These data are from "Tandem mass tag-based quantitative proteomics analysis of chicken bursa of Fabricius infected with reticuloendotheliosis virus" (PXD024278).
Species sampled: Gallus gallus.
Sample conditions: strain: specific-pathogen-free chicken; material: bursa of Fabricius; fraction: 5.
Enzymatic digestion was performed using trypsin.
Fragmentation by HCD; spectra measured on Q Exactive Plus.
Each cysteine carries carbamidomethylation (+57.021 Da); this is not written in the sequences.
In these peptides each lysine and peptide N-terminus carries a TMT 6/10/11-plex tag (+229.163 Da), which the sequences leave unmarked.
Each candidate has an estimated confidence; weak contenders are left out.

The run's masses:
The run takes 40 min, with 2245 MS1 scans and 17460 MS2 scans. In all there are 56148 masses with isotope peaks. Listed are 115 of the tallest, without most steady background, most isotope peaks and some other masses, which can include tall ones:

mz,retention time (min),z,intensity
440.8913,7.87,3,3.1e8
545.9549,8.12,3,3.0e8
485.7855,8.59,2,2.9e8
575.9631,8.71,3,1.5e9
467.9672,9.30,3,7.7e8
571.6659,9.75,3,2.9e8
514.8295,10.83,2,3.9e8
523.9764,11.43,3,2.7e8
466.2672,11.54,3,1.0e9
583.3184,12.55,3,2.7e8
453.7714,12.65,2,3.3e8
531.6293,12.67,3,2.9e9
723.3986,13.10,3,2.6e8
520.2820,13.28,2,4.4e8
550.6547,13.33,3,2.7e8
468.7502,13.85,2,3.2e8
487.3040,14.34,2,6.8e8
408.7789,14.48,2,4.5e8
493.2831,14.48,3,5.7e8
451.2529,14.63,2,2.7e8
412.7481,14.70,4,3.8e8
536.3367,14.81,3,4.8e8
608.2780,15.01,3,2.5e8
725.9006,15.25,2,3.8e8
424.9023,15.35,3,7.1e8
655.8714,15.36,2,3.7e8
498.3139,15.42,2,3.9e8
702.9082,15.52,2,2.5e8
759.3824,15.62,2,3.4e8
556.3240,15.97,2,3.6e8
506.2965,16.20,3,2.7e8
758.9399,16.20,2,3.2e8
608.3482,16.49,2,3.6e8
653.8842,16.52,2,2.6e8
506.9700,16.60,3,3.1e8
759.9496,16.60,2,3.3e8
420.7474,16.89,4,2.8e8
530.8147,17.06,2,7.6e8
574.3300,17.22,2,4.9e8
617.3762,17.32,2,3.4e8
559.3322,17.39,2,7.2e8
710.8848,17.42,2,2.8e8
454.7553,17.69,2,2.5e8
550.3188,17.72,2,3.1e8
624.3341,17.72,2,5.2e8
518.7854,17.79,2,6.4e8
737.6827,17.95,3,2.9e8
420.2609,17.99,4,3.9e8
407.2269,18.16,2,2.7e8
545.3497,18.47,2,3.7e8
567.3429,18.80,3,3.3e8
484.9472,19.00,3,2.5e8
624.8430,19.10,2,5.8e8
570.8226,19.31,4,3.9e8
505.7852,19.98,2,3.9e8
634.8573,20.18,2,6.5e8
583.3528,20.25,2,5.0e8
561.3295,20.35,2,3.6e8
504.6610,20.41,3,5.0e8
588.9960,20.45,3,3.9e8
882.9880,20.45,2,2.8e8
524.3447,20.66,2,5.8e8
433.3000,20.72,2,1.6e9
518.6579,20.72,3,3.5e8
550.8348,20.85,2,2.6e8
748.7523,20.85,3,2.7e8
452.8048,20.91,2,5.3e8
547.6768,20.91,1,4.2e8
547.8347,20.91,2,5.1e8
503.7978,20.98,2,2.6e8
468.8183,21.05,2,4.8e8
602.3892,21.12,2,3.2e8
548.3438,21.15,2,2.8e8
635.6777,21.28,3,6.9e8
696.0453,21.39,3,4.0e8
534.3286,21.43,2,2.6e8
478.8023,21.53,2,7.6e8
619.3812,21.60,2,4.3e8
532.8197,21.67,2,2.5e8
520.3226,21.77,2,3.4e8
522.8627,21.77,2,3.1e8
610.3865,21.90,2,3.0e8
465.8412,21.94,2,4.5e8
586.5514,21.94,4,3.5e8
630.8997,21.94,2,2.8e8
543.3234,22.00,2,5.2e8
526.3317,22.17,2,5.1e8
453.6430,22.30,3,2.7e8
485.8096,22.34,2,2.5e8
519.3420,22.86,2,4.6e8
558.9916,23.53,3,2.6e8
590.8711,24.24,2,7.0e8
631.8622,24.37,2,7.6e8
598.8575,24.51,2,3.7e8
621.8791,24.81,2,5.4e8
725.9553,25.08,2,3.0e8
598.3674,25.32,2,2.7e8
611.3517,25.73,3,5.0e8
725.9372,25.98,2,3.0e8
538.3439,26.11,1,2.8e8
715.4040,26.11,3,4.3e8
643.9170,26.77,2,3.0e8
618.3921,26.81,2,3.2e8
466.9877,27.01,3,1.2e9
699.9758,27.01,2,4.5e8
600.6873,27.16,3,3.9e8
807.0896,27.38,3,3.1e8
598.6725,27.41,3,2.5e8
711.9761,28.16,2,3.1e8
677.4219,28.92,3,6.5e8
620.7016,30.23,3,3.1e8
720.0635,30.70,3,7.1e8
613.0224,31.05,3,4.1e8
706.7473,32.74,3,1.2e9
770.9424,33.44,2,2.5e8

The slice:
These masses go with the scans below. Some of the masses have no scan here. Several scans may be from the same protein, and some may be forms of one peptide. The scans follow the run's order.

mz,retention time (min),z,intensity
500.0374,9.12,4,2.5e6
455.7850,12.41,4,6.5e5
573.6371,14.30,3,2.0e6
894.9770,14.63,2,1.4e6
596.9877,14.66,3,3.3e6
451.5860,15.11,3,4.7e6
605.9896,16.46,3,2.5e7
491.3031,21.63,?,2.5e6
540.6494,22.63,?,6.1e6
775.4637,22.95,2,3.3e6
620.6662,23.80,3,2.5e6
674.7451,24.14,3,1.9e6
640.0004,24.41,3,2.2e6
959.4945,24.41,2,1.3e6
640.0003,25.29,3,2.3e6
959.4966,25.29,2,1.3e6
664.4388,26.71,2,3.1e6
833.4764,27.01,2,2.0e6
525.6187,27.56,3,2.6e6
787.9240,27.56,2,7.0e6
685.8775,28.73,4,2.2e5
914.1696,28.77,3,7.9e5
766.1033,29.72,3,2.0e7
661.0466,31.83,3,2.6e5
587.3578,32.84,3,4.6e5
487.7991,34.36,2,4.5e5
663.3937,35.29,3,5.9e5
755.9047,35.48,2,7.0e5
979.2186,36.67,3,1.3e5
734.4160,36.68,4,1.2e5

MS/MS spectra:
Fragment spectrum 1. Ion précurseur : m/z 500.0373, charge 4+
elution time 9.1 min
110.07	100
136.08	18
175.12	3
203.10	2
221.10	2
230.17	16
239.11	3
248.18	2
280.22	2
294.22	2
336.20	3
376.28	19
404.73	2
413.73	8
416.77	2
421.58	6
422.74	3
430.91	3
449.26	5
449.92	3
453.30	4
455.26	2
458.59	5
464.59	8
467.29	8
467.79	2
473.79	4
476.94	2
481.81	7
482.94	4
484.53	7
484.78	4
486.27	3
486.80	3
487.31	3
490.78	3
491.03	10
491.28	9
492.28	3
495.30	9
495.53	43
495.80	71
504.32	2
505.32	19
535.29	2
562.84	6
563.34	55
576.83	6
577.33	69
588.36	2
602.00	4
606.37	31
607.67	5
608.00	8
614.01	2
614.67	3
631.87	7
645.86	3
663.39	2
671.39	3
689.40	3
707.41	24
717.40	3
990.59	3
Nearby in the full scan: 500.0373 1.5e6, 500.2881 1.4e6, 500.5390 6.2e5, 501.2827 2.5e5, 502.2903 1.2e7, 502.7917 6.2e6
Candidate: KTGSTGYHTTEK
Estimated confidence: 0.99
Competing matches: none found
From: Synemin (Q90662)
Assigned peaks:
- y1, 376.28
- y2, 505.32
- y3, 606.37
- y4, 707.41
- y5²⁺, 422.74
- b1²⁺, 294.22
- b4²⁺, 416.77
- b5²⁺, 467.29
- b6, 990.59
- b6²⁺, 495.80
- b7²⁺, 577.33
- b8²⁺, 645.86
- b8³⁺, 430.91
- b9³⁺, 464.59
- y2-H2O, 487.31
- y3-H2O, 588.36
- y4-H2O, 689.40
- y5-H2O²⁺, 413.73
- b6-H2O²⁺, 486.80
- precursor-H2O⁴⁺, 495.53
- int. TT, 203.10
- int. HT-H2O, 221.10
- int. HT, 239.11
- immonium H, 110.07
- immonium Y, 136.08
- intact tag, 230.17

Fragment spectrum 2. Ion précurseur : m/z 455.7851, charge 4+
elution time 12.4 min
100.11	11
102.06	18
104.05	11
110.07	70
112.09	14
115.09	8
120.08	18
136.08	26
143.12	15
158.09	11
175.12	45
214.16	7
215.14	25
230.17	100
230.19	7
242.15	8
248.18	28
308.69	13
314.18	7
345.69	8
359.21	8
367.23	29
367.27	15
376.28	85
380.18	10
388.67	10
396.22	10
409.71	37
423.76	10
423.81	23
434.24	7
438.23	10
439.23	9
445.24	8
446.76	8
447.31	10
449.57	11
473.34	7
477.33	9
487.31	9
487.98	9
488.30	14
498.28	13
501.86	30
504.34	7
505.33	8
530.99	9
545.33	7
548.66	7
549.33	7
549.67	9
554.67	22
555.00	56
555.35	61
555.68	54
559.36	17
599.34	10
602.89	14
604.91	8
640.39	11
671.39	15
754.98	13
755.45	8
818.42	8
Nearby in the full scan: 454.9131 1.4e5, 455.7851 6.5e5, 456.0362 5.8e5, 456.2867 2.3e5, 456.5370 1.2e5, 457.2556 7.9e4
Candidate: RTESDGVLKK
Estimated confidence: 0.99
Competing matches: none found
From: A-kinase anchoring protein 13 (AKAP13, A0A8V0ZBV8)
Assigned peaks:
- y1, 376.28
- y2²⁺, 367.27
- y3²⁺, 423.81
- y4²⁺, 473.34
- y5²⁺, 501.86
- y6²⁺, 559.36
- y7²⁺, 602.89
- b2, 487.31
- b3²⁺, 308.69
- b5, 818.42
- b5²⁺, 409.71
- b6²⁺, 438.23
- b3-NH3, 599.34
- immonium E, 102.06
- immonium R-NH3, 112.09
- intact tag, 230.17

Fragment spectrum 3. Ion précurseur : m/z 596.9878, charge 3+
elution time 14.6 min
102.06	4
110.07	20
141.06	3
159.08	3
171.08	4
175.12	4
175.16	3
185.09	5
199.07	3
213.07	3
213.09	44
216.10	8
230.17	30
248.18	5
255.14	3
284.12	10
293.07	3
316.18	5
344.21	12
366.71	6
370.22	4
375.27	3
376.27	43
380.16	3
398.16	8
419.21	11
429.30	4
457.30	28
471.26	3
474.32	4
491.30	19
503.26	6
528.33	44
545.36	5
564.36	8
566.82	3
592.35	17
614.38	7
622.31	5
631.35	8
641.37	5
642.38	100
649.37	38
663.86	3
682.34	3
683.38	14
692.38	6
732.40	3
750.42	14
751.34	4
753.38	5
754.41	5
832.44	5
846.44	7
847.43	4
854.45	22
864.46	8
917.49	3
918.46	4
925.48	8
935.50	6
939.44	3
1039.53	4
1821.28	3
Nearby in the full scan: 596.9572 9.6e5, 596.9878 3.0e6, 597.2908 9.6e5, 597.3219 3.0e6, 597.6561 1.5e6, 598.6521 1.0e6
Candidate: NLANPDANTGTDK
Estimated confidence: 0.99
Competing matches: none found
From: NF-kappa-B-repressing factor (RCJMB04_31o11, Q5ZHZ7)
Assigned peaks:
- y1, 376.27
- y2, 491.30
- y3, 592.35
- y4, 649.37
- y5, 750.42
- y6, 864.46
- y7, 935.50
- b1, 344.21
- b2, 457.30
- b3, 528.33
- b4, 642.38
- b6, 854.45
- b7, 925.48
- b8, 1039.53
- y4-H2O, 631.35
- y4-H2O²⁺, 316.18
- y5-H2O, 732.40
- y5-H2O²⁺, 366.71
- y6-H2O, 846.44
- y6-NH3, 847.43
- y7-H2O, 917.49
- y7-NH3, 918.46
- y10-H2O²⁺, 622.31
- a2, 429.30
- a4, 614.38
- int. TG-H2O, 141.06
- int. TG, 159.08
- int. PD-CO, 185.09
- int. PD, 213.09
- int. NT, 216.10
- int. PDA, 284.12
- int. ANPD, 398.16
- intact tag, 230.17

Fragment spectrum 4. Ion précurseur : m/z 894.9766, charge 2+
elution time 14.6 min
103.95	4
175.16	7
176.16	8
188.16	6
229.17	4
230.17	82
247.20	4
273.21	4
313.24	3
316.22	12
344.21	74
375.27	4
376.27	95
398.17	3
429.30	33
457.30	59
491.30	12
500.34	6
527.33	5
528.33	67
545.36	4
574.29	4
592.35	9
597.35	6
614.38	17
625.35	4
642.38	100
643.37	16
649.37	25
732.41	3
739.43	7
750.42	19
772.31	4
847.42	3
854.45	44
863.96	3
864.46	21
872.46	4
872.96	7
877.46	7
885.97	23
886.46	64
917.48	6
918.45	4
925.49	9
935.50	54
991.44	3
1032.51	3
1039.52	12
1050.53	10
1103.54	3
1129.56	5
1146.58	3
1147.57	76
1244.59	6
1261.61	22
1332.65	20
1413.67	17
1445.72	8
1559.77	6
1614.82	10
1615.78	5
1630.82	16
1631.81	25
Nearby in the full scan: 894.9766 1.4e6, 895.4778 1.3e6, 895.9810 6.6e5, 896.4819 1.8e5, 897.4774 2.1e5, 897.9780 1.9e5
Same neutral mass as scan 3, in a different charge state and at about the same time. Shared peaks include scan 3's b7, y1, y2, y3, y4, y5, y6 and y7.
Candidate: NLANPDANTGTDK
Estimated confidence: 0.99
Competing matches: none found
From: NF-kappa-B-repressing factor (RCJMB04_31o11, Q5ZHZ7)
Assigned peaks:
- y1, 376.27
- y2, 491.30
- y3, 592.35
- y4, 649.37
- y5, 750.42
- y6, 864.46
- y7, 935.50
- y8, 1050.53
- y9, 1147.57
- y9²⁺, 574.29
- y10, 1261.61
- y11, 1332.65
- b1, 344.21
- b2, 457.30
- b3, 528.33
- b4, 642.38
- b5, 739.43
- b6, 854.45
- b7, 925.49
- b12, 1413.67
- y5-H2O, 732.41
- y7-H2O, 917.48
- y8-H2O, 1032.51
- y9-H2O, 1129.56
- y10-NH3, 1244.59
- b4-NH3, 625.35
- a1, 316.22
- a2, 429.30
- a3, 500.34
- a4, 614.38
- precursor-H2O²⁺, 885.97
- precursor-NH3²⁺, 886.46
- int. ANPD, 398.17
- intact tag, 230.17

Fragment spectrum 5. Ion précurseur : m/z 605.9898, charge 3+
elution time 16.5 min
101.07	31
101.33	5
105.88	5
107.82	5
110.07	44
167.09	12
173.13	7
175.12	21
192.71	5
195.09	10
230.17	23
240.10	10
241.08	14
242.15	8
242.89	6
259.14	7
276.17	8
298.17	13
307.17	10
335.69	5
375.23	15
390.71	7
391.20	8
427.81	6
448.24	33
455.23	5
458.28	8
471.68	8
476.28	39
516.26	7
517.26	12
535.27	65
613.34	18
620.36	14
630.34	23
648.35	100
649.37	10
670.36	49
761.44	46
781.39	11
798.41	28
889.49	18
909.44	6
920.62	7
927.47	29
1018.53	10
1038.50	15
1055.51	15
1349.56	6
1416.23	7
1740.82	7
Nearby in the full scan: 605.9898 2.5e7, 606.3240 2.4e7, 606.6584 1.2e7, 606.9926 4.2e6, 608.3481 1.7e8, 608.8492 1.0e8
Candidate: W(diox)SLLQEQGHTVTR
Estimated confidence: 0.90
Competing matches: none found
From: Type II alpha-keratin IIA (KRT5, Q6PVZ5)
Assigned peaks:
- y1, 175.12
- y2, 276.17
- y3, 375.23
- y4, 476.28
- y5, 613.34
- y5²⁺, 307.17
- y6, 670.36
- y6²⁺, 335.69
- y7, 798.41
- y8, 927.47
- y9, 1055.51
- b1, 448.24
- b2, 535.27
- b3, 648.35
- b4, 761.44
- b5, 889.49
- b6, 1018.53
- y2-NH3, 259.14
- y4-H2O, 458.28
- y5-H2O²⁺, 298.17
- y7-NH3, 781.39
- y7-H2O²⁺, 390.71
- y7-NH3²⁺, 391.20
- y8-H2O, 909.44
- y8-H2O²⁺, 455.23
- y9-NH3, 1038.50
- b2-H2O, 517.26
- b3-H2O, 630.34
- a3, 620.36
- int. GH-CO, 167.09
- int. GH, 195.09
- int. LQ, 242.15
- immonium Q, 101.07
- immonium H, 110.07
- intact tag, 230.17

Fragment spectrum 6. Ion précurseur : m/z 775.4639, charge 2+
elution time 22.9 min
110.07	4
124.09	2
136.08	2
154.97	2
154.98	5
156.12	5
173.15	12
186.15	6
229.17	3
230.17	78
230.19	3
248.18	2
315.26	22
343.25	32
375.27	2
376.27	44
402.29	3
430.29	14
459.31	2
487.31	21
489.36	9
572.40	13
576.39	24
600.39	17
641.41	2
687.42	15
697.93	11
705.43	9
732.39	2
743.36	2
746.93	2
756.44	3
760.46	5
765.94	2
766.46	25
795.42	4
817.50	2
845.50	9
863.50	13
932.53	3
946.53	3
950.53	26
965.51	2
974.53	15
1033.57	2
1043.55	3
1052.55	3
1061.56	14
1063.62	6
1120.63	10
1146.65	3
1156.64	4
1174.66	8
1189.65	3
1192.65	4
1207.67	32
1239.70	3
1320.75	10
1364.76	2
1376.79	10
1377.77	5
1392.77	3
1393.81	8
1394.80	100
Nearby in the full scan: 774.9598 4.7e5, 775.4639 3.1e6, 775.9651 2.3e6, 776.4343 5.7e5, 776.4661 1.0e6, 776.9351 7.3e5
Candidate: LSGISSAESLK
Estimated confidence: 0.99
Competing matches: none found
From: Ovalbumin (SERPINB14, P01012)
Assigned peaks:
- y1, 376.27
- y2, 489.36
- y3, 576.39
- y4, 705.43
- y6, 863.50
- y7, 950.53
- y8, 1063.62
- y9, 1120.63
- y10, 1207.67
- b1, 343.25
- b2, 430.29
- b3, 487.31
- b4, 600.39
- b5, 687.42
- b7, 845.50
- b8, 974.53
- b9, 1061.56
- b10, 1174.66
- y7-H2O, 932.53
- y10-H2O, 1189.65
- b6-H2O, 756.44
- b9-H2O, 1043.55
- b10-H2O, 1156.64
- a1, 315.26
- a2, 402.29
- a3, 459.31
- a4, 572.40
- a7, 817.50
- a8, 946.53
- a9, 1033.57
- a10, 1146.65
- precursor-H2O²⁺, 766.46
- intact tag, 230.17

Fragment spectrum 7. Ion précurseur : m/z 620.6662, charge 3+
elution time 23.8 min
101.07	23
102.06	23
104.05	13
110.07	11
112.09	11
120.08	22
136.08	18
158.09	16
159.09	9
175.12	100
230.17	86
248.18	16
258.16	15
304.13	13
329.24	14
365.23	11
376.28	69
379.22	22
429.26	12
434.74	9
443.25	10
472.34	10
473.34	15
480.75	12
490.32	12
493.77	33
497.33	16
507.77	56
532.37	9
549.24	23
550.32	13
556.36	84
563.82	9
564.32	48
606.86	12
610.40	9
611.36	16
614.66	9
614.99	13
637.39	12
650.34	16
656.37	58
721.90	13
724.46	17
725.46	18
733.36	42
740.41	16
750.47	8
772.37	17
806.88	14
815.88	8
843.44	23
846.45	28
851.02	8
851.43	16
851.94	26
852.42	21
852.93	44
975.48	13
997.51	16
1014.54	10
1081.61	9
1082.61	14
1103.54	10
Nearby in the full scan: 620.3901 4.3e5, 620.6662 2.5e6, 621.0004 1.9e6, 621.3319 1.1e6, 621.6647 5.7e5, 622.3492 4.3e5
Candidate: ERLEQELLAMQDR
Estimated confidence: 0.98
Competing matches: none found
From: Synemin (Q90662)
Assigned peaks:
- y1, 175.12
- y4, 549.24
- y6, 733.36
- y7, 846.45
- y8, 975.48
- y9, 1103.54
- b2²⁺, 258.16
- b4²⁺, 379.22
- b5²⁺, 443.25
- b6, 1014.54
- b6²⁺, 507.77
- b7²⁺, 564.32
- b9²⁺, 656.37
- b10²⁺, 721.90
- b12²⁺, 843.44
- y1-NH3, 158.09
- b3-NH3, 611.36
- b4-NH3, 740.41
- b5-NH3²⁺, 434.74
- b6-NH3, 997.51
- precursor-H2O³⁺, 614.66
- precursor-NH3³⁺, 614.99
- immonium Q, 101.07
- immonium E, 102.06
- immonium M, 104.05
- immonium R-NH3, 112.09
- intact tag, 230.17

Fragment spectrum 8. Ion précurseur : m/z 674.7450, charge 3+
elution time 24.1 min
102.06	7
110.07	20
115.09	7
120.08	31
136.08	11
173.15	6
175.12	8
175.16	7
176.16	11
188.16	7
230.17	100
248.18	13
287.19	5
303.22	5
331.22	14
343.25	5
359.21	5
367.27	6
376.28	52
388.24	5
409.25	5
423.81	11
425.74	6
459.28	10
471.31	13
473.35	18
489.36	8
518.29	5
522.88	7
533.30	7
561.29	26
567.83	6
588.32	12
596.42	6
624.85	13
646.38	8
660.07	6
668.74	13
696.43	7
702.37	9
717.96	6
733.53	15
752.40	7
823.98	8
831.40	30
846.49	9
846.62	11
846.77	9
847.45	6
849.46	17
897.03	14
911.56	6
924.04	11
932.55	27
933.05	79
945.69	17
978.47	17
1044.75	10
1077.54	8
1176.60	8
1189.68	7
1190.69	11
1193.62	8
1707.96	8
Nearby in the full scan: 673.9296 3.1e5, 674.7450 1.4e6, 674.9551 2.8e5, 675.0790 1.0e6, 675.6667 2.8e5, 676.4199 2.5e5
Candidate: TGAENEFVVLKK
Estimated confidence: 0.99
Competing matches: none found
From: Type II alpha-keratin IIA (KRT5, Q6PVZ5)
Assigned peaks:
- y1, 376.28
- y2, 733.53
- y2²⁺, 367.27
- y3, 846.62
- y3²⁺, 423.81
- y4, 945.69
- y4²⁺, 473.35
- y5, 1044.75
- y5²⁺, 522.88
- y6²⁺, 596.42
- y8²⁺, 717.96
- b1, 331.22
- b2, 388.24
- b3, 459.28
- b4, 588.32
- b5, 702.37
- b6, 831.40
- b7, 978.47
- b8, 1077.54
- b9, 1176.60
- b11²⁺, 823.98
- a1, 303.22
- precursor-H2O³⁺, 668.74
- immonium E, 102.06
- immonium F, 120.08
- intact tag, 230.17

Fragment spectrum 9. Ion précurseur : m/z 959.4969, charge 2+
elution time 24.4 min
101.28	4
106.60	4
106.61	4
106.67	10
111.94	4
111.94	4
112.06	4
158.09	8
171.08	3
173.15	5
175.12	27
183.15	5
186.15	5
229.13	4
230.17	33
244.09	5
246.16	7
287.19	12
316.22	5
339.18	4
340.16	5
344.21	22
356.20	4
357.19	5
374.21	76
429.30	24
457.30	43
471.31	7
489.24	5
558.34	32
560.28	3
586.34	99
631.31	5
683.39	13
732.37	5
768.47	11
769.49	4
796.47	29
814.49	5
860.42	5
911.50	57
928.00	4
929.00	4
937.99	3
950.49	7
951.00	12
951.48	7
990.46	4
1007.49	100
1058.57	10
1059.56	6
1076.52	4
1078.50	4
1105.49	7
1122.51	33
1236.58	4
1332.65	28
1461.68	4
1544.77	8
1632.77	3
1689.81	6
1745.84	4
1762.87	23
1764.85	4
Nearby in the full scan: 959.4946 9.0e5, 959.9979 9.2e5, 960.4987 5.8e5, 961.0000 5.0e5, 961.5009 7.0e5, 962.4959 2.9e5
Candidate: GGLEPIN(deam)FQTAADQAR
Estimated confidence: 0.99
Competing matches: none found
From: Ovalbumin (SERPINB14, P01012)
Assigned peaks:
- y1, 175.12
- y2, 246.16
- y3, 374.21
- y4, 489.24
- y5, 560.28
- y6, 631.31
- y7, 732.37
- y8, 860.42
- y9, 1007.49
- y10, 1122.51
- y12, 1332.65
- y13, 1461.68
- b1, 287.19
- b2, 344.21
- b3, 457.30
- b4, 586.34
- b5, 683.39
- b6, 796.47
- b7, 911.50
- b8, 1058.57
- b13, 1544.77
- y1-NH3, 158.09
- y2-NH3, 229.13
- y3-H2O, 356.20
- y3-NH3, 357.19
- y9-NH3, 990.46
- y10-NH3, 1105.49
- a2, 316.22
- a3, 429.30
- a4, 558.34
- a6, 768.47
- precursor-H2O²⁺, 950.49
- int. DQ, 244.09
- intact tag, 230.17
- precursor-H2O²⁺+i, 951.00

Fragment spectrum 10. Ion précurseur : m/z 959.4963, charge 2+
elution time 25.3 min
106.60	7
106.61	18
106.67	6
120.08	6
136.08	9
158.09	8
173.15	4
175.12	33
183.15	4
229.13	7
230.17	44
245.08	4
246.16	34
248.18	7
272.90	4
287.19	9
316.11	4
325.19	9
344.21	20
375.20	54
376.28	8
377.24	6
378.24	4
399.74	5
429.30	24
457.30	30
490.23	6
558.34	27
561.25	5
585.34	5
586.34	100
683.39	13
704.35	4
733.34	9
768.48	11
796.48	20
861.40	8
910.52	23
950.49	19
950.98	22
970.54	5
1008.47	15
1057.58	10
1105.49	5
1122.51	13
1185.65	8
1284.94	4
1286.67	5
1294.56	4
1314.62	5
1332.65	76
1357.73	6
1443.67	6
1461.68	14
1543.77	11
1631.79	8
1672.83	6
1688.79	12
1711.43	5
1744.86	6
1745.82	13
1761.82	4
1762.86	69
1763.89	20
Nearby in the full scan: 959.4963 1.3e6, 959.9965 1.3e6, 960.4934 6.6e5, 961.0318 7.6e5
The same precursor as scan 9. A modification may sit on another residue here, which would move the fragments between the two sites. Shared peaks include that scan's b4, b5, b6, y1, y2, y10, y12 and y13.
Candidate: GGLEPINFQTAADQ(deam)AR
Estimated confidence: 0.99
Competing matches: none found
From: Ovalbumin (SERPINB14, P01012)
Assigned peaks:
- y1, 175.12
- y2, 246.16
- y3, 375.20
- y4, 490.23
- y5, 561.25
- y7, 733.34
- y8, 861.40
- y9, 1008.47
- y10, 1122.51
- y12, 1332.65
- y13, 1461.68
- y15, 1631.79
- b1, 287.19
- b2, 344.21
- b3, 457.30
- b4, 586.34
- b5, 683.39
- b6, 796.48
- b7, 910.52
- b8, 1057.58
- b9, 1185.65
- b10, 1286.67
- b11, 1357.73
- b13, 1543.77
- b14, 1672.83
- y1-NH3, 158.09
- y2-NH3, 229.13
- y10-NH3, 1105.49
- y13-H2O, 1443.67
- a3, 429.30
- a4, 558.34
- a6, 768.48
- precursor-H2O²⁺, 950.49
- precursor-NH3²⁺, 950.98
- int. DQ(deam), 245.08
- int. ADQ(deam), 316.11
- int. PIN, 325.19
- immonium F, 120.08
- intact tag, 230.17

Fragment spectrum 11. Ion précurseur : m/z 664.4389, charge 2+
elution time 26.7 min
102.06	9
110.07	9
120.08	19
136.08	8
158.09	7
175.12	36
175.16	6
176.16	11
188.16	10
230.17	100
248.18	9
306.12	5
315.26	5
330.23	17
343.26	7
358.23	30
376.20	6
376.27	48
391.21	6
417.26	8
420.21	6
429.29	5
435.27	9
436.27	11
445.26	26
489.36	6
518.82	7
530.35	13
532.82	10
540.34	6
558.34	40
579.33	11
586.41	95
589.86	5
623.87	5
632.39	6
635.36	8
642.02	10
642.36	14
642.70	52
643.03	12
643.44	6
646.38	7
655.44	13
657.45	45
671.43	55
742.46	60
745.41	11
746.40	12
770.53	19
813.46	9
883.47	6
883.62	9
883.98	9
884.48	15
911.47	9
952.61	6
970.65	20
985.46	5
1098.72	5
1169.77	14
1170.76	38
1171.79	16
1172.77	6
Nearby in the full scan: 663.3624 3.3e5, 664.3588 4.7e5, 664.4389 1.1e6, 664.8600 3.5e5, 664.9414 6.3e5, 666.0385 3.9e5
Candidate: QSLLAPLK
Estimated confidence: 0.99
Competing matches: none found
From: Type II alpha-keratin IIA (KRT5, Q6PVZ5)
Assigned peaks:
- y1, 376.27
- y2, 489.36
- y3, 586.41
- y4, 657.45
- y5, 770.53
- y6, 883.62
- y7, 970.65
- b1, 358.23
- b2, 445.26
- b3, 558.34
- b4, 671.43
- b5, 742.46
- b7, 952.61
- b3-H2O, 540.34
- a1, 330.23
- a2, 417.26
- a3, 530.35
- precursor-H2O²⁺, 655.44
- intact tag, 230.17

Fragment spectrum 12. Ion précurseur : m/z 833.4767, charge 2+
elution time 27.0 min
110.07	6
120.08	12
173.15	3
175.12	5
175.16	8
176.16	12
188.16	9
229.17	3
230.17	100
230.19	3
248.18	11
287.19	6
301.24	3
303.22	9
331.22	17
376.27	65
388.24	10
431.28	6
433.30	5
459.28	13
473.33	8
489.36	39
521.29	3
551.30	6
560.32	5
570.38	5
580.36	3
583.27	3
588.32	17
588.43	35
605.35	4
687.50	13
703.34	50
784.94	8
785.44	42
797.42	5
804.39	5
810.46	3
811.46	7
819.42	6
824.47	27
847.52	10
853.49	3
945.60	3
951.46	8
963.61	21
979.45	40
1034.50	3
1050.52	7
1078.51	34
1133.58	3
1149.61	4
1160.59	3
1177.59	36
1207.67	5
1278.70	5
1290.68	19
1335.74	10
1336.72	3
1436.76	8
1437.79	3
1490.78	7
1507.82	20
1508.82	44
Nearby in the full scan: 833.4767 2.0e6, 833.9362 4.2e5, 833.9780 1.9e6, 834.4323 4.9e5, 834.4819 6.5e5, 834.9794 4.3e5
Against scan 8, this peptide measures about 356.27 Da lighter. Recurring here: that scan's b1, b2, b3, b4 and y1.
Candidate: TGAEN(deam)EFVVLK
Estimated confidence: 0.99
Competing matches: none found
From: Type II alpha-keratin IIA (KRT5, Q6PVZ5)
Assigned peaks:
- y1, 376.27
- y2, 489.36
- y3, 588.43
- y4, 687.50
- y6, 963.61
- y8, 1207.67
- y9, 1278.70
- y10, 1335.74
- b1, 331.22
- b2, 388.24
- b3, 459.28
- b4, 588.32
- b5, 703.34
- b7, 979.45
- b8, 1078.51
- b9, 1177.59
- b10, 1290.68
- y6-H2O, 945.60
- a1, 303.22
- a3, 431.28
- a4, 560.32
- a7, 951.46
- a8, 1050.52
- precursor-H2O²⁺, 824.47
- immonium F, 120.08
- intact tag, 230.17

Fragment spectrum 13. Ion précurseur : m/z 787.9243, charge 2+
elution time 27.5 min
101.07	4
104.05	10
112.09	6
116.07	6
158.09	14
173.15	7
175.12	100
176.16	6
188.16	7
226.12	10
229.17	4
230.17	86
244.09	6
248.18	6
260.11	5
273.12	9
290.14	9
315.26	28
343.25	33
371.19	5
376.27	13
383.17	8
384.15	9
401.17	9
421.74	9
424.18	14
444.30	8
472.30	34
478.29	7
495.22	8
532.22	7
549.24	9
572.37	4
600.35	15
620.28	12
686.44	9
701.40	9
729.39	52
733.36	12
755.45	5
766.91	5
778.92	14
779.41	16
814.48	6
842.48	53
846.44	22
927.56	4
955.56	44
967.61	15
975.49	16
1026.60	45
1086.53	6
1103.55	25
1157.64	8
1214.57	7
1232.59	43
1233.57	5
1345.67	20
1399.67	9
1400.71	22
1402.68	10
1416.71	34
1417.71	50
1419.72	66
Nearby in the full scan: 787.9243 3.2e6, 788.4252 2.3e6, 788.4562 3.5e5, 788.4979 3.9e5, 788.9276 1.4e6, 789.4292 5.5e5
Compared with scan 7, this peptide measures about 285.14 Da lighter. Recurring here: scan 7's y1, y4, y6, y7, y8 and y9. Moved by the same mass: that scan's b6 to 729.39 (b4 here).
Candidate: LEQELLAMQDR
Estimated confidence: 0.99
Competing matches: none found
From: Synemin (Q90662)
Assigned peaks:
- y1, 175.12
- y2, 290.14
- y4, 549.24
- y5, 620.28
- y6, 733.36
- y7, 846.44
- y8, 975.49
- y9, 1103.55
- y10, 1232.59
- b1, 343.25
- b2, 472.30
- b3, 600.35
- b4, 729.39
- b5, 842.48
- b6, 955.56
- b7, 1026.60
- b8, 1157.64
- b10, 1400.71
- y1-NH3, 158.09
- y2-NH3, 273.12
- y3-NH3, 401.17
- y4-NH3, 532.22
- y10-H2O, 1214.57
- a1, 315.26
- a2, 444.30
- a4, 701.40
- a5, 814.48
- precursor-H2O²⁺, 778.92
- precursor-NH3²⁺, 779.41
- int. QD, 244.09
- int. MQ, 260.11
- int. QEL, 371.19
- immonium Q, 101.07
- immonium M, 104.05
- immonium R-NH3, 112.09
- intact tag, 230.17

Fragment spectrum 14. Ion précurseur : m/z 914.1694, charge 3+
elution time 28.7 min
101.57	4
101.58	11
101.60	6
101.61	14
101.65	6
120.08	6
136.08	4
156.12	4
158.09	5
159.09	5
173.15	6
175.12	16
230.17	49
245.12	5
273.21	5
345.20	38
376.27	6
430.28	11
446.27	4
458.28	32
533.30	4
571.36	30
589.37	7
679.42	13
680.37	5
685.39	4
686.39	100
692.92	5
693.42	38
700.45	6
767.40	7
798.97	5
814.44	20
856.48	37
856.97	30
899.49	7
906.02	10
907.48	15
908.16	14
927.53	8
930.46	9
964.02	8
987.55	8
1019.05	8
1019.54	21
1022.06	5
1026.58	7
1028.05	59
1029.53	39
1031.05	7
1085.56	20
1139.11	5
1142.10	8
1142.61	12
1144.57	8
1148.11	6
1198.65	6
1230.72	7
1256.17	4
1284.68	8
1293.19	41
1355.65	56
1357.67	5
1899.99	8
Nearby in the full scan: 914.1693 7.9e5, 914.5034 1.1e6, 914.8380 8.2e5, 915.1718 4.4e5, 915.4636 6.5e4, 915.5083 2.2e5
Candidate: DILDQITKPNDVYSFSLASR
Estimated confidence: 0.99
Competing matches: none found
From: Ovalbumin (SERPINB14, P01012) (or a close relative)
Assigned peaks:
- y1, 175.12
- y4, 446.27
- y5, 533.30
- y6, 680.37
- y7, 767.40
- y8, 930.46
- y9, 1029.53
- y10, 1144.57
- y12, 1355.65
- y13²⁺, 856.97
- y14²⁺, 907.48
- y15²⁺, 964.02
- y16²⁺, 1028.05
- y17²⁺, 1085.56
- y18²⁺, 1142.10
- y19²⁺, 1198.65
- b1, 345.20
- b2, 458.28
- b3, 571.36
- b4, 686.39
- b5, 814.44
- b6, 927.53
- b8²⁺, 693.42
- b10²⁺, 798.97
- b11²⁺, 856.48
- b12²⁺, 906.02
- b13²⁺, 987.55
- b14²⁺, 1031.05
- b16²⁺, 1148.11
- y1-NH3, 158.09
- y2-NH3, 245.12
- y16-H2O²⁺, 1019.05
- y16-NH3²⁺, 1019.54
- b14-H2O²⁺, 1022.06
- b16-H2O²⁺, 1139.11
- a2, 430.28
- precursor-H2O³⁺, 908.16
- int. QITK, 700.45
- immonium F, 120.08
- immonium Y, 136.08
- intact tag, 230.17
- y18²⁺+i, 1142.61

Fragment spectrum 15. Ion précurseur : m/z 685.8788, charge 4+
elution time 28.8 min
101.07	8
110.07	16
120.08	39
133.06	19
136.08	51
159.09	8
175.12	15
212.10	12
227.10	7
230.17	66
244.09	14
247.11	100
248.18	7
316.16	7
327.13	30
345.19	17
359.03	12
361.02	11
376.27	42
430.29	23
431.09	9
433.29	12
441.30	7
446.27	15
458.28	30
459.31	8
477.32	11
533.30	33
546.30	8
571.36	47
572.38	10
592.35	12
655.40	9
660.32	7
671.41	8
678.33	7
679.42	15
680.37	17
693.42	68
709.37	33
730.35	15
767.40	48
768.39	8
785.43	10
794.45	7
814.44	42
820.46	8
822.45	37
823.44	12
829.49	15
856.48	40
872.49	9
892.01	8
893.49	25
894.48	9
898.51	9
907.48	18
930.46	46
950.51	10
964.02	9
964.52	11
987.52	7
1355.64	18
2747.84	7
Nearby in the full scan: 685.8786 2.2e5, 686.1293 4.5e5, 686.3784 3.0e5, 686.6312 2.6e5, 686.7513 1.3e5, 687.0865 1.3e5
Same neutral mass as scan 14, at another charge and at about the same time. Shared peaks include that scan's y4, y5, y6, y7, y8, y12, y14²⁺ and y15²⁺.
Candidate: DILDQITKPNDVYSFSLASR
Estimated confidence: 0.99
Competing matches: none found
From: Ovalbumin (SERPINB14, P01012) (or a close relative)
Assigned peaks:
- y1, 175.12
- y4, 446.27
- y5, 533.30
- y6, 680.37
- y7, 767.40
- y8, 930.46
- y12, 1355.64
- y12²⁺, 678.33
- y14²⁺, 907.48
- y15²⁺, 964.02
- b1, 345.19
- b2, 458.28
- b3, 571.36
- b5, 814.44
- b8²⁺, 693.42
- b11²⁺, 856.48
- y3-NH3, 316.16
- a2, 430.29
- int. PN, 212.10
- int. DQ, 244.09
- int. PND, 327.13
- int. TK-H2O, 441.30
- int. TK, 459.31
- immonium Q, 101.07
- immonium F, 120.08
- immonium Y, 136.08
- intact tag, 230.17
- y15²⁺+i, 964.52

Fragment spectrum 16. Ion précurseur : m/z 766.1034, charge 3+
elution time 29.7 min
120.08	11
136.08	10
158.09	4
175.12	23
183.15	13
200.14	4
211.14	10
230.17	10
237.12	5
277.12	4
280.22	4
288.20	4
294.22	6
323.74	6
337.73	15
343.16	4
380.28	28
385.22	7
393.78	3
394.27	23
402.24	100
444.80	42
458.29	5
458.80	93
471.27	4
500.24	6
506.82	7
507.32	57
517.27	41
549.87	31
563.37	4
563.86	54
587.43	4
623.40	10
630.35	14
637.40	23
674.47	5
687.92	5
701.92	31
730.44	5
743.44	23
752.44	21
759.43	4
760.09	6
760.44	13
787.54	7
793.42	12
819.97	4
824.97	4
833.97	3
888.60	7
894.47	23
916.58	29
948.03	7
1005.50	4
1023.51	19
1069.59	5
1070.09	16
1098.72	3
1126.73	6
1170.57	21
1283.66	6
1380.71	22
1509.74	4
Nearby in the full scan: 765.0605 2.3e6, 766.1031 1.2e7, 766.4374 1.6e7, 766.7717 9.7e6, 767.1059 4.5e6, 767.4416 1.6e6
Candidate: KSLEPLFETYIN(deam)NLR
Estimated confidence: 0.99
Competing matches: none found
From: Type II alpha-keratin IIA (KRT5, Q6PVZ5)
Assigned peaks:
- y1, 175.12
- y2, 288.20
- y3, 402.24
- y4, 517.27
- y5, 630.35
- y6, 793.42
- y7, 894.47
- y8, 1023.51
- y9, 1170.57
- y10, 1283.66
- y11, 1380.71
- b1, 587.43
- b1²⁺, 294.22
- b2²⁺, 337.73
- b3, 787.54
- b3²⁺, 394.27
- b4, 916.58
- b4²⁺, 458.80
- b5²⁺, 507.32
- b6, 1126.73
- b6²⁺, 563.86
- b7²⁺, 637.40
- b8²⁺, 701.92
- b9²⁺, 752.44
- b10²⁺, 833.97
- b12²⁺, 948.03
- y1-NH3, 158.09
- y3-NH3, 385.22
- y4-NH3, 500.24
- y8-H2O, 1005.50
- b9-H2O²⁺, 743.44
- b10-H2O²⁺, 824.97
- a4, 888.60
- a6, 1098.72
- precursor-H2O³⁺, 760.09
- int. PL-CO, 183.15
- int. PL, 211.14
- int. FE, 277.12
- int. IN(deam)N, 343.16
- immonium F, 120.08
- immonium Y, 136.08
- intact tag, 230.17

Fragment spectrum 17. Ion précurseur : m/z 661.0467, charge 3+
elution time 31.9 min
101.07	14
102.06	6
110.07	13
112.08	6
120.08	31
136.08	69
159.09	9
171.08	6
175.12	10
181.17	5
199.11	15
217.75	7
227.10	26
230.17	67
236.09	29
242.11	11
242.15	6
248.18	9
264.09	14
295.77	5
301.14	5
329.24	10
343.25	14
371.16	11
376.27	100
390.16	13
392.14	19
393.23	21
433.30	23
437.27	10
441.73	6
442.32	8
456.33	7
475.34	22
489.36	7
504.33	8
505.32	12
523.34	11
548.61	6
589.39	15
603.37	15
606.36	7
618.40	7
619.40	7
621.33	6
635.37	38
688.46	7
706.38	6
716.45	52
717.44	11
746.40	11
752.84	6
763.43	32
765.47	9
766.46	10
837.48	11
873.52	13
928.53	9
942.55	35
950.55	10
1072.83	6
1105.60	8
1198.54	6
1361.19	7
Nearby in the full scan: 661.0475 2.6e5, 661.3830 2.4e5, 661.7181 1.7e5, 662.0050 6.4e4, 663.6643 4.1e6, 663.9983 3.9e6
Candidate: YPILPEYLQCVK
Estimated confidence: 0.99
Competing matches: none found
From: Ovalbumin (SERPINB14, P01012)
Assigned peaks:
- y1, 376.27
- y2, 475.34
- y3, 635.37
- y4, 763.43
- b1, 393.23
- b3, 603.37
- b4, 716.45
- b6, 942.55
- b7, 1105.60
- y4-NH3, 746.40
- a4, 688.46
- int. PEY, 390.16
- immonium Q, 101.07
- immonium E, 102.06
- immonium Y, 136.08
- intact tag, 230.17

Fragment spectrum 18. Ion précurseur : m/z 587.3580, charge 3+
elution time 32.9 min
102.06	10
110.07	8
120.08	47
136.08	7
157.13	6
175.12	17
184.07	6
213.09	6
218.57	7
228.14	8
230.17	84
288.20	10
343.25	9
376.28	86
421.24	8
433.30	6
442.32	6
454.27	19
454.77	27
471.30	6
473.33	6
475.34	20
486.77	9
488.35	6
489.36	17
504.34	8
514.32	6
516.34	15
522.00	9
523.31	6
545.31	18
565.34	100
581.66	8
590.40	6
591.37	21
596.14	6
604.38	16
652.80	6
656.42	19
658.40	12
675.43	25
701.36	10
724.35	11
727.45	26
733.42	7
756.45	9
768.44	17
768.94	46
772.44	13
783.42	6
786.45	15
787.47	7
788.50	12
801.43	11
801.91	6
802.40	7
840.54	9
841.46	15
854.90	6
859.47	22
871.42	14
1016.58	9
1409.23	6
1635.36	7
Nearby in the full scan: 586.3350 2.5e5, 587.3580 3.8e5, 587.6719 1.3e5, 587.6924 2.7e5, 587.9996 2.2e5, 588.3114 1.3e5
Candidate: SLDLNSIIAEVK
Estimated confidence: 0.99
Competing matches: none found
From: Type II alpha-keratin IIA (KRT5, Q6PVZ5)
Assigned peaks:
- y1, 376.28
- y2, 475.34
- y3, 604.38
- y4, 675.43
- y5, 788.50
- b3, 545.31
- b4, 658.40
- b5, 772.44
- b6, 859.47
- b6-H2O, 841.46
- immonium E, 102.06
- intact tag, 230.17

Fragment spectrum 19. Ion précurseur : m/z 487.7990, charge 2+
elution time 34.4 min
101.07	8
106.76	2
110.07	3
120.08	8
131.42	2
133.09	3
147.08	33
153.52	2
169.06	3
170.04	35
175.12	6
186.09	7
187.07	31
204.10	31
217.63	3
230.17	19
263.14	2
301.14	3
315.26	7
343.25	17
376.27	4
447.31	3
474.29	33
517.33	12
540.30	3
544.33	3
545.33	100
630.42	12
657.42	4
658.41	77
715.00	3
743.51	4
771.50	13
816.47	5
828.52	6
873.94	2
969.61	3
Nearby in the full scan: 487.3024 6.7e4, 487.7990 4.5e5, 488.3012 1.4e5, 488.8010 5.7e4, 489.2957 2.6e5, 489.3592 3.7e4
Candidate: LMALLGQ
Estimated confidence: 0.99
Competing matches: none found
From: WD40 repeat-containing protein SMU1 (SMU1, Q5ZME8)
Assigned peaks:
- y1, 147.08
- y2, 204.10
- b1, 343.25
- b2, 474.29
- b3, 545.33
- b4, 658.41
- b5, 771.50
- b6, 828.52
- y2-H2O, 186.09
- y2-NH3, 187.07
- a1, 315.26
- a3, 517.33
- a4, 630.42
- immonium Q, 101.07
- intact tag, 230.17

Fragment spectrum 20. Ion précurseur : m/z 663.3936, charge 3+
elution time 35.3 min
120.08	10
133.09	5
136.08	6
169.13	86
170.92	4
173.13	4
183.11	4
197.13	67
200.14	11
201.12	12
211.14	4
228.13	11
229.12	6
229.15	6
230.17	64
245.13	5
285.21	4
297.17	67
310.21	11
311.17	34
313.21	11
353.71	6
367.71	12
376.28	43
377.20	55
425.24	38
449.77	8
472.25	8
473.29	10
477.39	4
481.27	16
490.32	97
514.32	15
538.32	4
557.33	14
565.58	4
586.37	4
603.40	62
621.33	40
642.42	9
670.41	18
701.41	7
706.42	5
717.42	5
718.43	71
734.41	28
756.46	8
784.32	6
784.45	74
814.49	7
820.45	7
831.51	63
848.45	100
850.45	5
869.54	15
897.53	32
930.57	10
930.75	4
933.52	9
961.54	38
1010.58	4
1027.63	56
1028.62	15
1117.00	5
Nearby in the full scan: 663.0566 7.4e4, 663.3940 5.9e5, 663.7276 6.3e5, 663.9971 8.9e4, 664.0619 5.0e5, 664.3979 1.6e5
Candidate: M(ox)PFINIPVLDINK
Estimated confidence: 0.99
Competing matches: none found
From: Reversion-inducing cysteine-rich protein with Kazal motifs (RECK, A0A1D5PUP4)
Assigned peaks:
- y1, 376.28
- y2, 490.32
- y3, 603.40
- y4, 718.43
- y5, 831.51
- y7, 1027.63
- y7²⁺, 514.32
- b1, 377.20
- b3, 621.33
- b4, 734.41
- b5, 848.45
- b6, 961.54
- y2-NH3, 473.29
- y3-NH3, 586.37
- y4-NH3, 701.41
- y5-NH3, 814.49
- b3-CH4SO, 557.33
- b4-CH4SO, 670.41
- b5-CH4SO, 784.45
- b6-CH4SO, 897.53
- int. PV-CO, 169.13
- int. PV, 197.13
- int. IN-CO, 200.14
- int. LD-CO, 201.12
- int. IP, 211.14
- int. IN, 228.13
- int. LD, 229.12
- int. PF, 245.13
- int. IPV, 310.21
- int. PVLD, 425.24
- int. PFIN, 472.25
- int. PVLDI, 538.32
- immonium F, 120.08
- intact tag, 230.17

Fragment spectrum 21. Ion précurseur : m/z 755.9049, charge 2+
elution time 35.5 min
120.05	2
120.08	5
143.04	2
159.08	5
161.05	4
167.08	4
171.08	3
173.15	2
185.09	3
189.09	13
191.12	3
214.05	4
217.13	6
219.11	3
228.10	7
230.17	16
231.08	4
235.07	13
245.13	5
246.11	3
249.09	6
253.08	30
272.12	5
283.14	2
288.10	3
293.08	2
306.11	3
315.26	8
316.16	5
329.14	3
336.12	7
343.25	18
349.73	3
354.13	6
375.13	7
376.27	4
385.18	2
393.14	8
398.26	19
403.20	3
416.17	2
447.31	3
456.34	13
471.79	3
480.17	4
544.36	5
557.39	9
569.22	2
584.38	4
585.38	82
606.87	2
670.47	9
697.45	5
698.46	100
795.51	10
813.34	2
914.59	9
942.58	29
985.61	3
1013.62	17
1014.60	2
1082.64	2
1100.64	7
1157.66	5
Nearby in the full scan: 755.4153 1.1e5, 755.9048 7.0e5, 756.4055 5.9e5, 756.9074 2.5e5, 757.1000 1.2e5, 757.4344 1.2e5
Candidate: ILELPFASGTM(ox)S
Estimated confidence: 0.99
Competing matches: none found
From: Ovalbumin (SERPINB14, P01012)
Assigned peaks:
- y2, 253.08
- y3, 354.13
- y6, 569.22
- y8, 813.34
- b1, 343.25
- b2, 456.34
- b3, 585.38
- b4, 698.46
- b5, 795.51
- b6, 942.58
- b7, 1013.62
- b9, 1157.66
- y2-CH4SO, 189.09
- y2-H2O, 235.07
- y3-H2O, 336.12
- y4-H2O, 393.14
- y5-H2O, 480.17
- b8-H2O, 1082.64
- a1, 315.26
- a3, 557.39
- a4, 670.47
- a6, 914.59
- int. AS, 159.08
- int. FA-CO, 191.12
- int. PF-CO, 217.13
- int. FA, 219.11
- int. SGT-H2O, 228.10
- int. TM(ox)-H2O, 231.08
- int. PF, 245.13
- int. SGT, 246.11
- int. TM(ox), 249.09
- int. GTM(ox)-H2O, 288.10
- int. GTM(ox), 306.11
- int. PFA, 316.16
- int. PFAS, 403.20
- immonium F, 120.08
- intact tag, 230.17

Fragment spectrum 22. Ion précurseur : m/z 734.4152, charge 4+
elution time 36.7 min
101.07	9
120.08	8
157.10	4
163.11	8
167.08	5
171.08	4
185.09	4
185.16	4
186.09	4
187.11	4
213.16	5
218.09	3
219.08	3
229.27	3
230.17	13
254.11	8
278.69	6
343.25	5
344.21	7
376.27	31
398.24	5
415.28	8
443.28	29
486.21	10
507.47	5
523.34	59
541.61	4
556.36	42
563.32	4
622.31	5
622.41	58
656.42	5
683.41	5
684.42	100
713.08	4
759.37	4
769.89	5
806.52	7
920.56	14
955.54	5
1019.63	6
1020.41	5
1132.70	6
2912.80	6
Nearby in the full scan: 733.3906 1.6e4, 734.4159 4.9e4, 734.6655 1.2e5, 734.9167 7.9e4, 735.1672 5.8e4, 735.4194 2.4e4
Candidate: NVLQPSSVDSQTAM(ox)VLVNAIVFK
Estimated confidence: 0.99
Competing matches: none found
From: Ovalbumin (SERPINB14, P01012)
Assigned peaks:
- y1, 376.27
- y2, 523.34
- y3, 622.41
- y5, 806.52
- y6, 920.56
- y7, 1019.63
- b1, 344.21
- b2, 443.28
- b3, 556.36
- b4, 684.42
- b7, 955.54
- a2, 415.28
- int. PS-CO, 157.10
- int. PS-H2O, 167.08
- int. PS, 185.09
- int. VL-CO, 185.16
- int. NA, 186.09
- int. SV, 187.11
- int. VL, 213.16
- int. AM(ox), 219.08
- int. LVNA, 398.24
- int. PSSVD, 486.21
- immonium Q, 101.07
- immonium F, 120.08
- intact tag, 230.17

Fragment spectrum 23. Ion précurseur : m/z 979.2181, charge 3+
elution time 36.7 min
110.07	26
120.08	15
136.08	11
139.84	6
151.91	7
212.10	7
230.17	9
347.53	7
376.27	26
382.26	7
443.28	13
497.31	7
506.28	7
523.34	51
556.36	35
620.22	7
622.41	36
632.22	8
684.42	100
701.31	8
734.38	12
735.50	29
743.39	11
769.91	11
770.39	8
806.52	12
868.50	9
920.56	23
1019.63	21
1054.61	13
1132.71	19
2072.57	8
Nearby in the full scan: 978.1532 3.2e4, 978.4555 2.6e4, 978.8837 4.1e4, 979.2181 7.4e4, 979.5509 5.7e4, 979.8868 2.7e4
Candidate: NVLQPSSVDSQTAM(ox)VLVNAIVFK at M+1
Estimated confidence: 0.99
Competing matches: none found
From: Ovalbumin (SERPINB14, P01012)
Assigned peaks:
- y1, 376.27
- y2, 523.34
- y3, 622.41
- y4, 735.50
- y5, 806.52
- y6, 920.56
- y7, 1019.63
- y8, 1132.71
- b2, 443.28
- b3, 556.36
- b4, 684.42
- b6, 868.50
- b8, 1054.61
- immonium F, 120.08
- intact tag, 230.17

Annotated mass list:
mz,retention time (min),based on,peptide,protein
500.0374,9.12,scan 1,KTGSTGYHTTEK,Synemin (Q90662)
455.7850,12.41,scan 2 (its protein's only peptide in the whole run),RTESDGVLKK,AKAP13 (rests on one peptide)
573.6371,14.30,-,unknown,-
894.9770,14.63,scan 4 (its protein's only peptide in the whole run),NLANPDANTGTDK,NF-kappa-B-repressing factor (Q5ZHZ7) (rests on one peptide)
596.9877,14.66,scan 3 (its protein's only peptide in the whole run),NLANPDANTGTDK,NF-kappa-B-repressing factor (Q5ZHZ7) (rests on one peptide)
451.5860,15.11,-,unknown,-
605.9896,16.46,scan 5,W(diox)SLLQEQGHTVTR,KRT5
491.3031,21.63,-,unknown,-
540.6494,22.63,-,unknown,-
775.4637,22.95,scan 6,LSGISSAESLK,SERPINB14
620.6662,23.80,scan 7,ERLEQELLAMQDR,Synemin (Q90662)
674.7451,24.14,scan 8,TGAENEFVVLKK,KRT5
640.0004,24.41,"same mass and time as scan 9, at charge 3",GGLEPIN(deam)FQTAADQAR,SERPINB14
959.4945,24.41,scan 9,GGLEPIN(deam)FQTAADQAR,SERPINB14
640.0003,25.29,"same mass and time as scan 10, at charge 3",GGLEPINFQTAADQ(deam)AR,SERPINB14
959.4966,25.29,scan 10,GGLEPINFQTAADQ(deam)AR,SERPINB14
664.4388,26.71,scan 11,QSLLAPLK,KRT5
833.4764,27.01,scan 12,TGAEN(deam)EFVVLK,KRT5
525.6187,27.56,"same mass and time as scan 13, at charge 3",LEQELLAMQDR,Synemin (Q90662)
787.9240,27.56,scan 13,LEQELLAMQDR,Synemin (Q90662)
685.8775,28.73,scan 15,DILDQITKPNDVYSFSLASR,SERPINB14 (or a close relative)
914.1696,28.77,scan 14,DILDQITKPNDVYSFSLASR,SERPINB14 (or a close relative)
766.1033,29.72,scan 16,KSLEPLFETYIN(deam)NLR,KRT5
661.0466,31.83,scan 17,YPILPEYLQCVK,SERPINB14
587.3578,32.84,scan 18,SLDLNSIIAEVK,KRT5
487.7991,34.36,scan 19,LMALLGQ,SMU1
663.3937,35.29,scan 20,M(ox)PFINIPVLDINK,RECK
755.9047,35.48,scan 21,ILELPFASGTM(ox)S,SERPINB14
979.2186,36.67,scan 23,NVLQPSSVDSQTAM(ox)VLVNAIVFK at M+1,SERPINB14
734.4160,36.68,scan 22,NVLQPSSVDSQTAM(ox)VLVNAIVFK,SERPINB14

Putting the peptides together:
- Scans 1, 7 and 13: 3 peptides of Synemin (Q90662). These scans cover residues 241-253 and 1129-1140 of its 1604 residues.
- Scans 5, 8, 11, 12, 16 and 18: 6 peptides of Type II alpha-keratin IIA (KRT5, Q6PVZ5). These scans cover residues 153-160, 206-233, 272-283 and 338-349 of its 599 residues.
- Scans 6, 9, 10, 14, 15, 17, 21, 22 and 23: 6 peptides of Ovalbumin (SERPINB14, P01012). These scans cover residues 86-105, 112-123, 128-143, 160-182, 230-241 and 313-323 of its 386 residues. 1 of the peptides could also come from a close relative.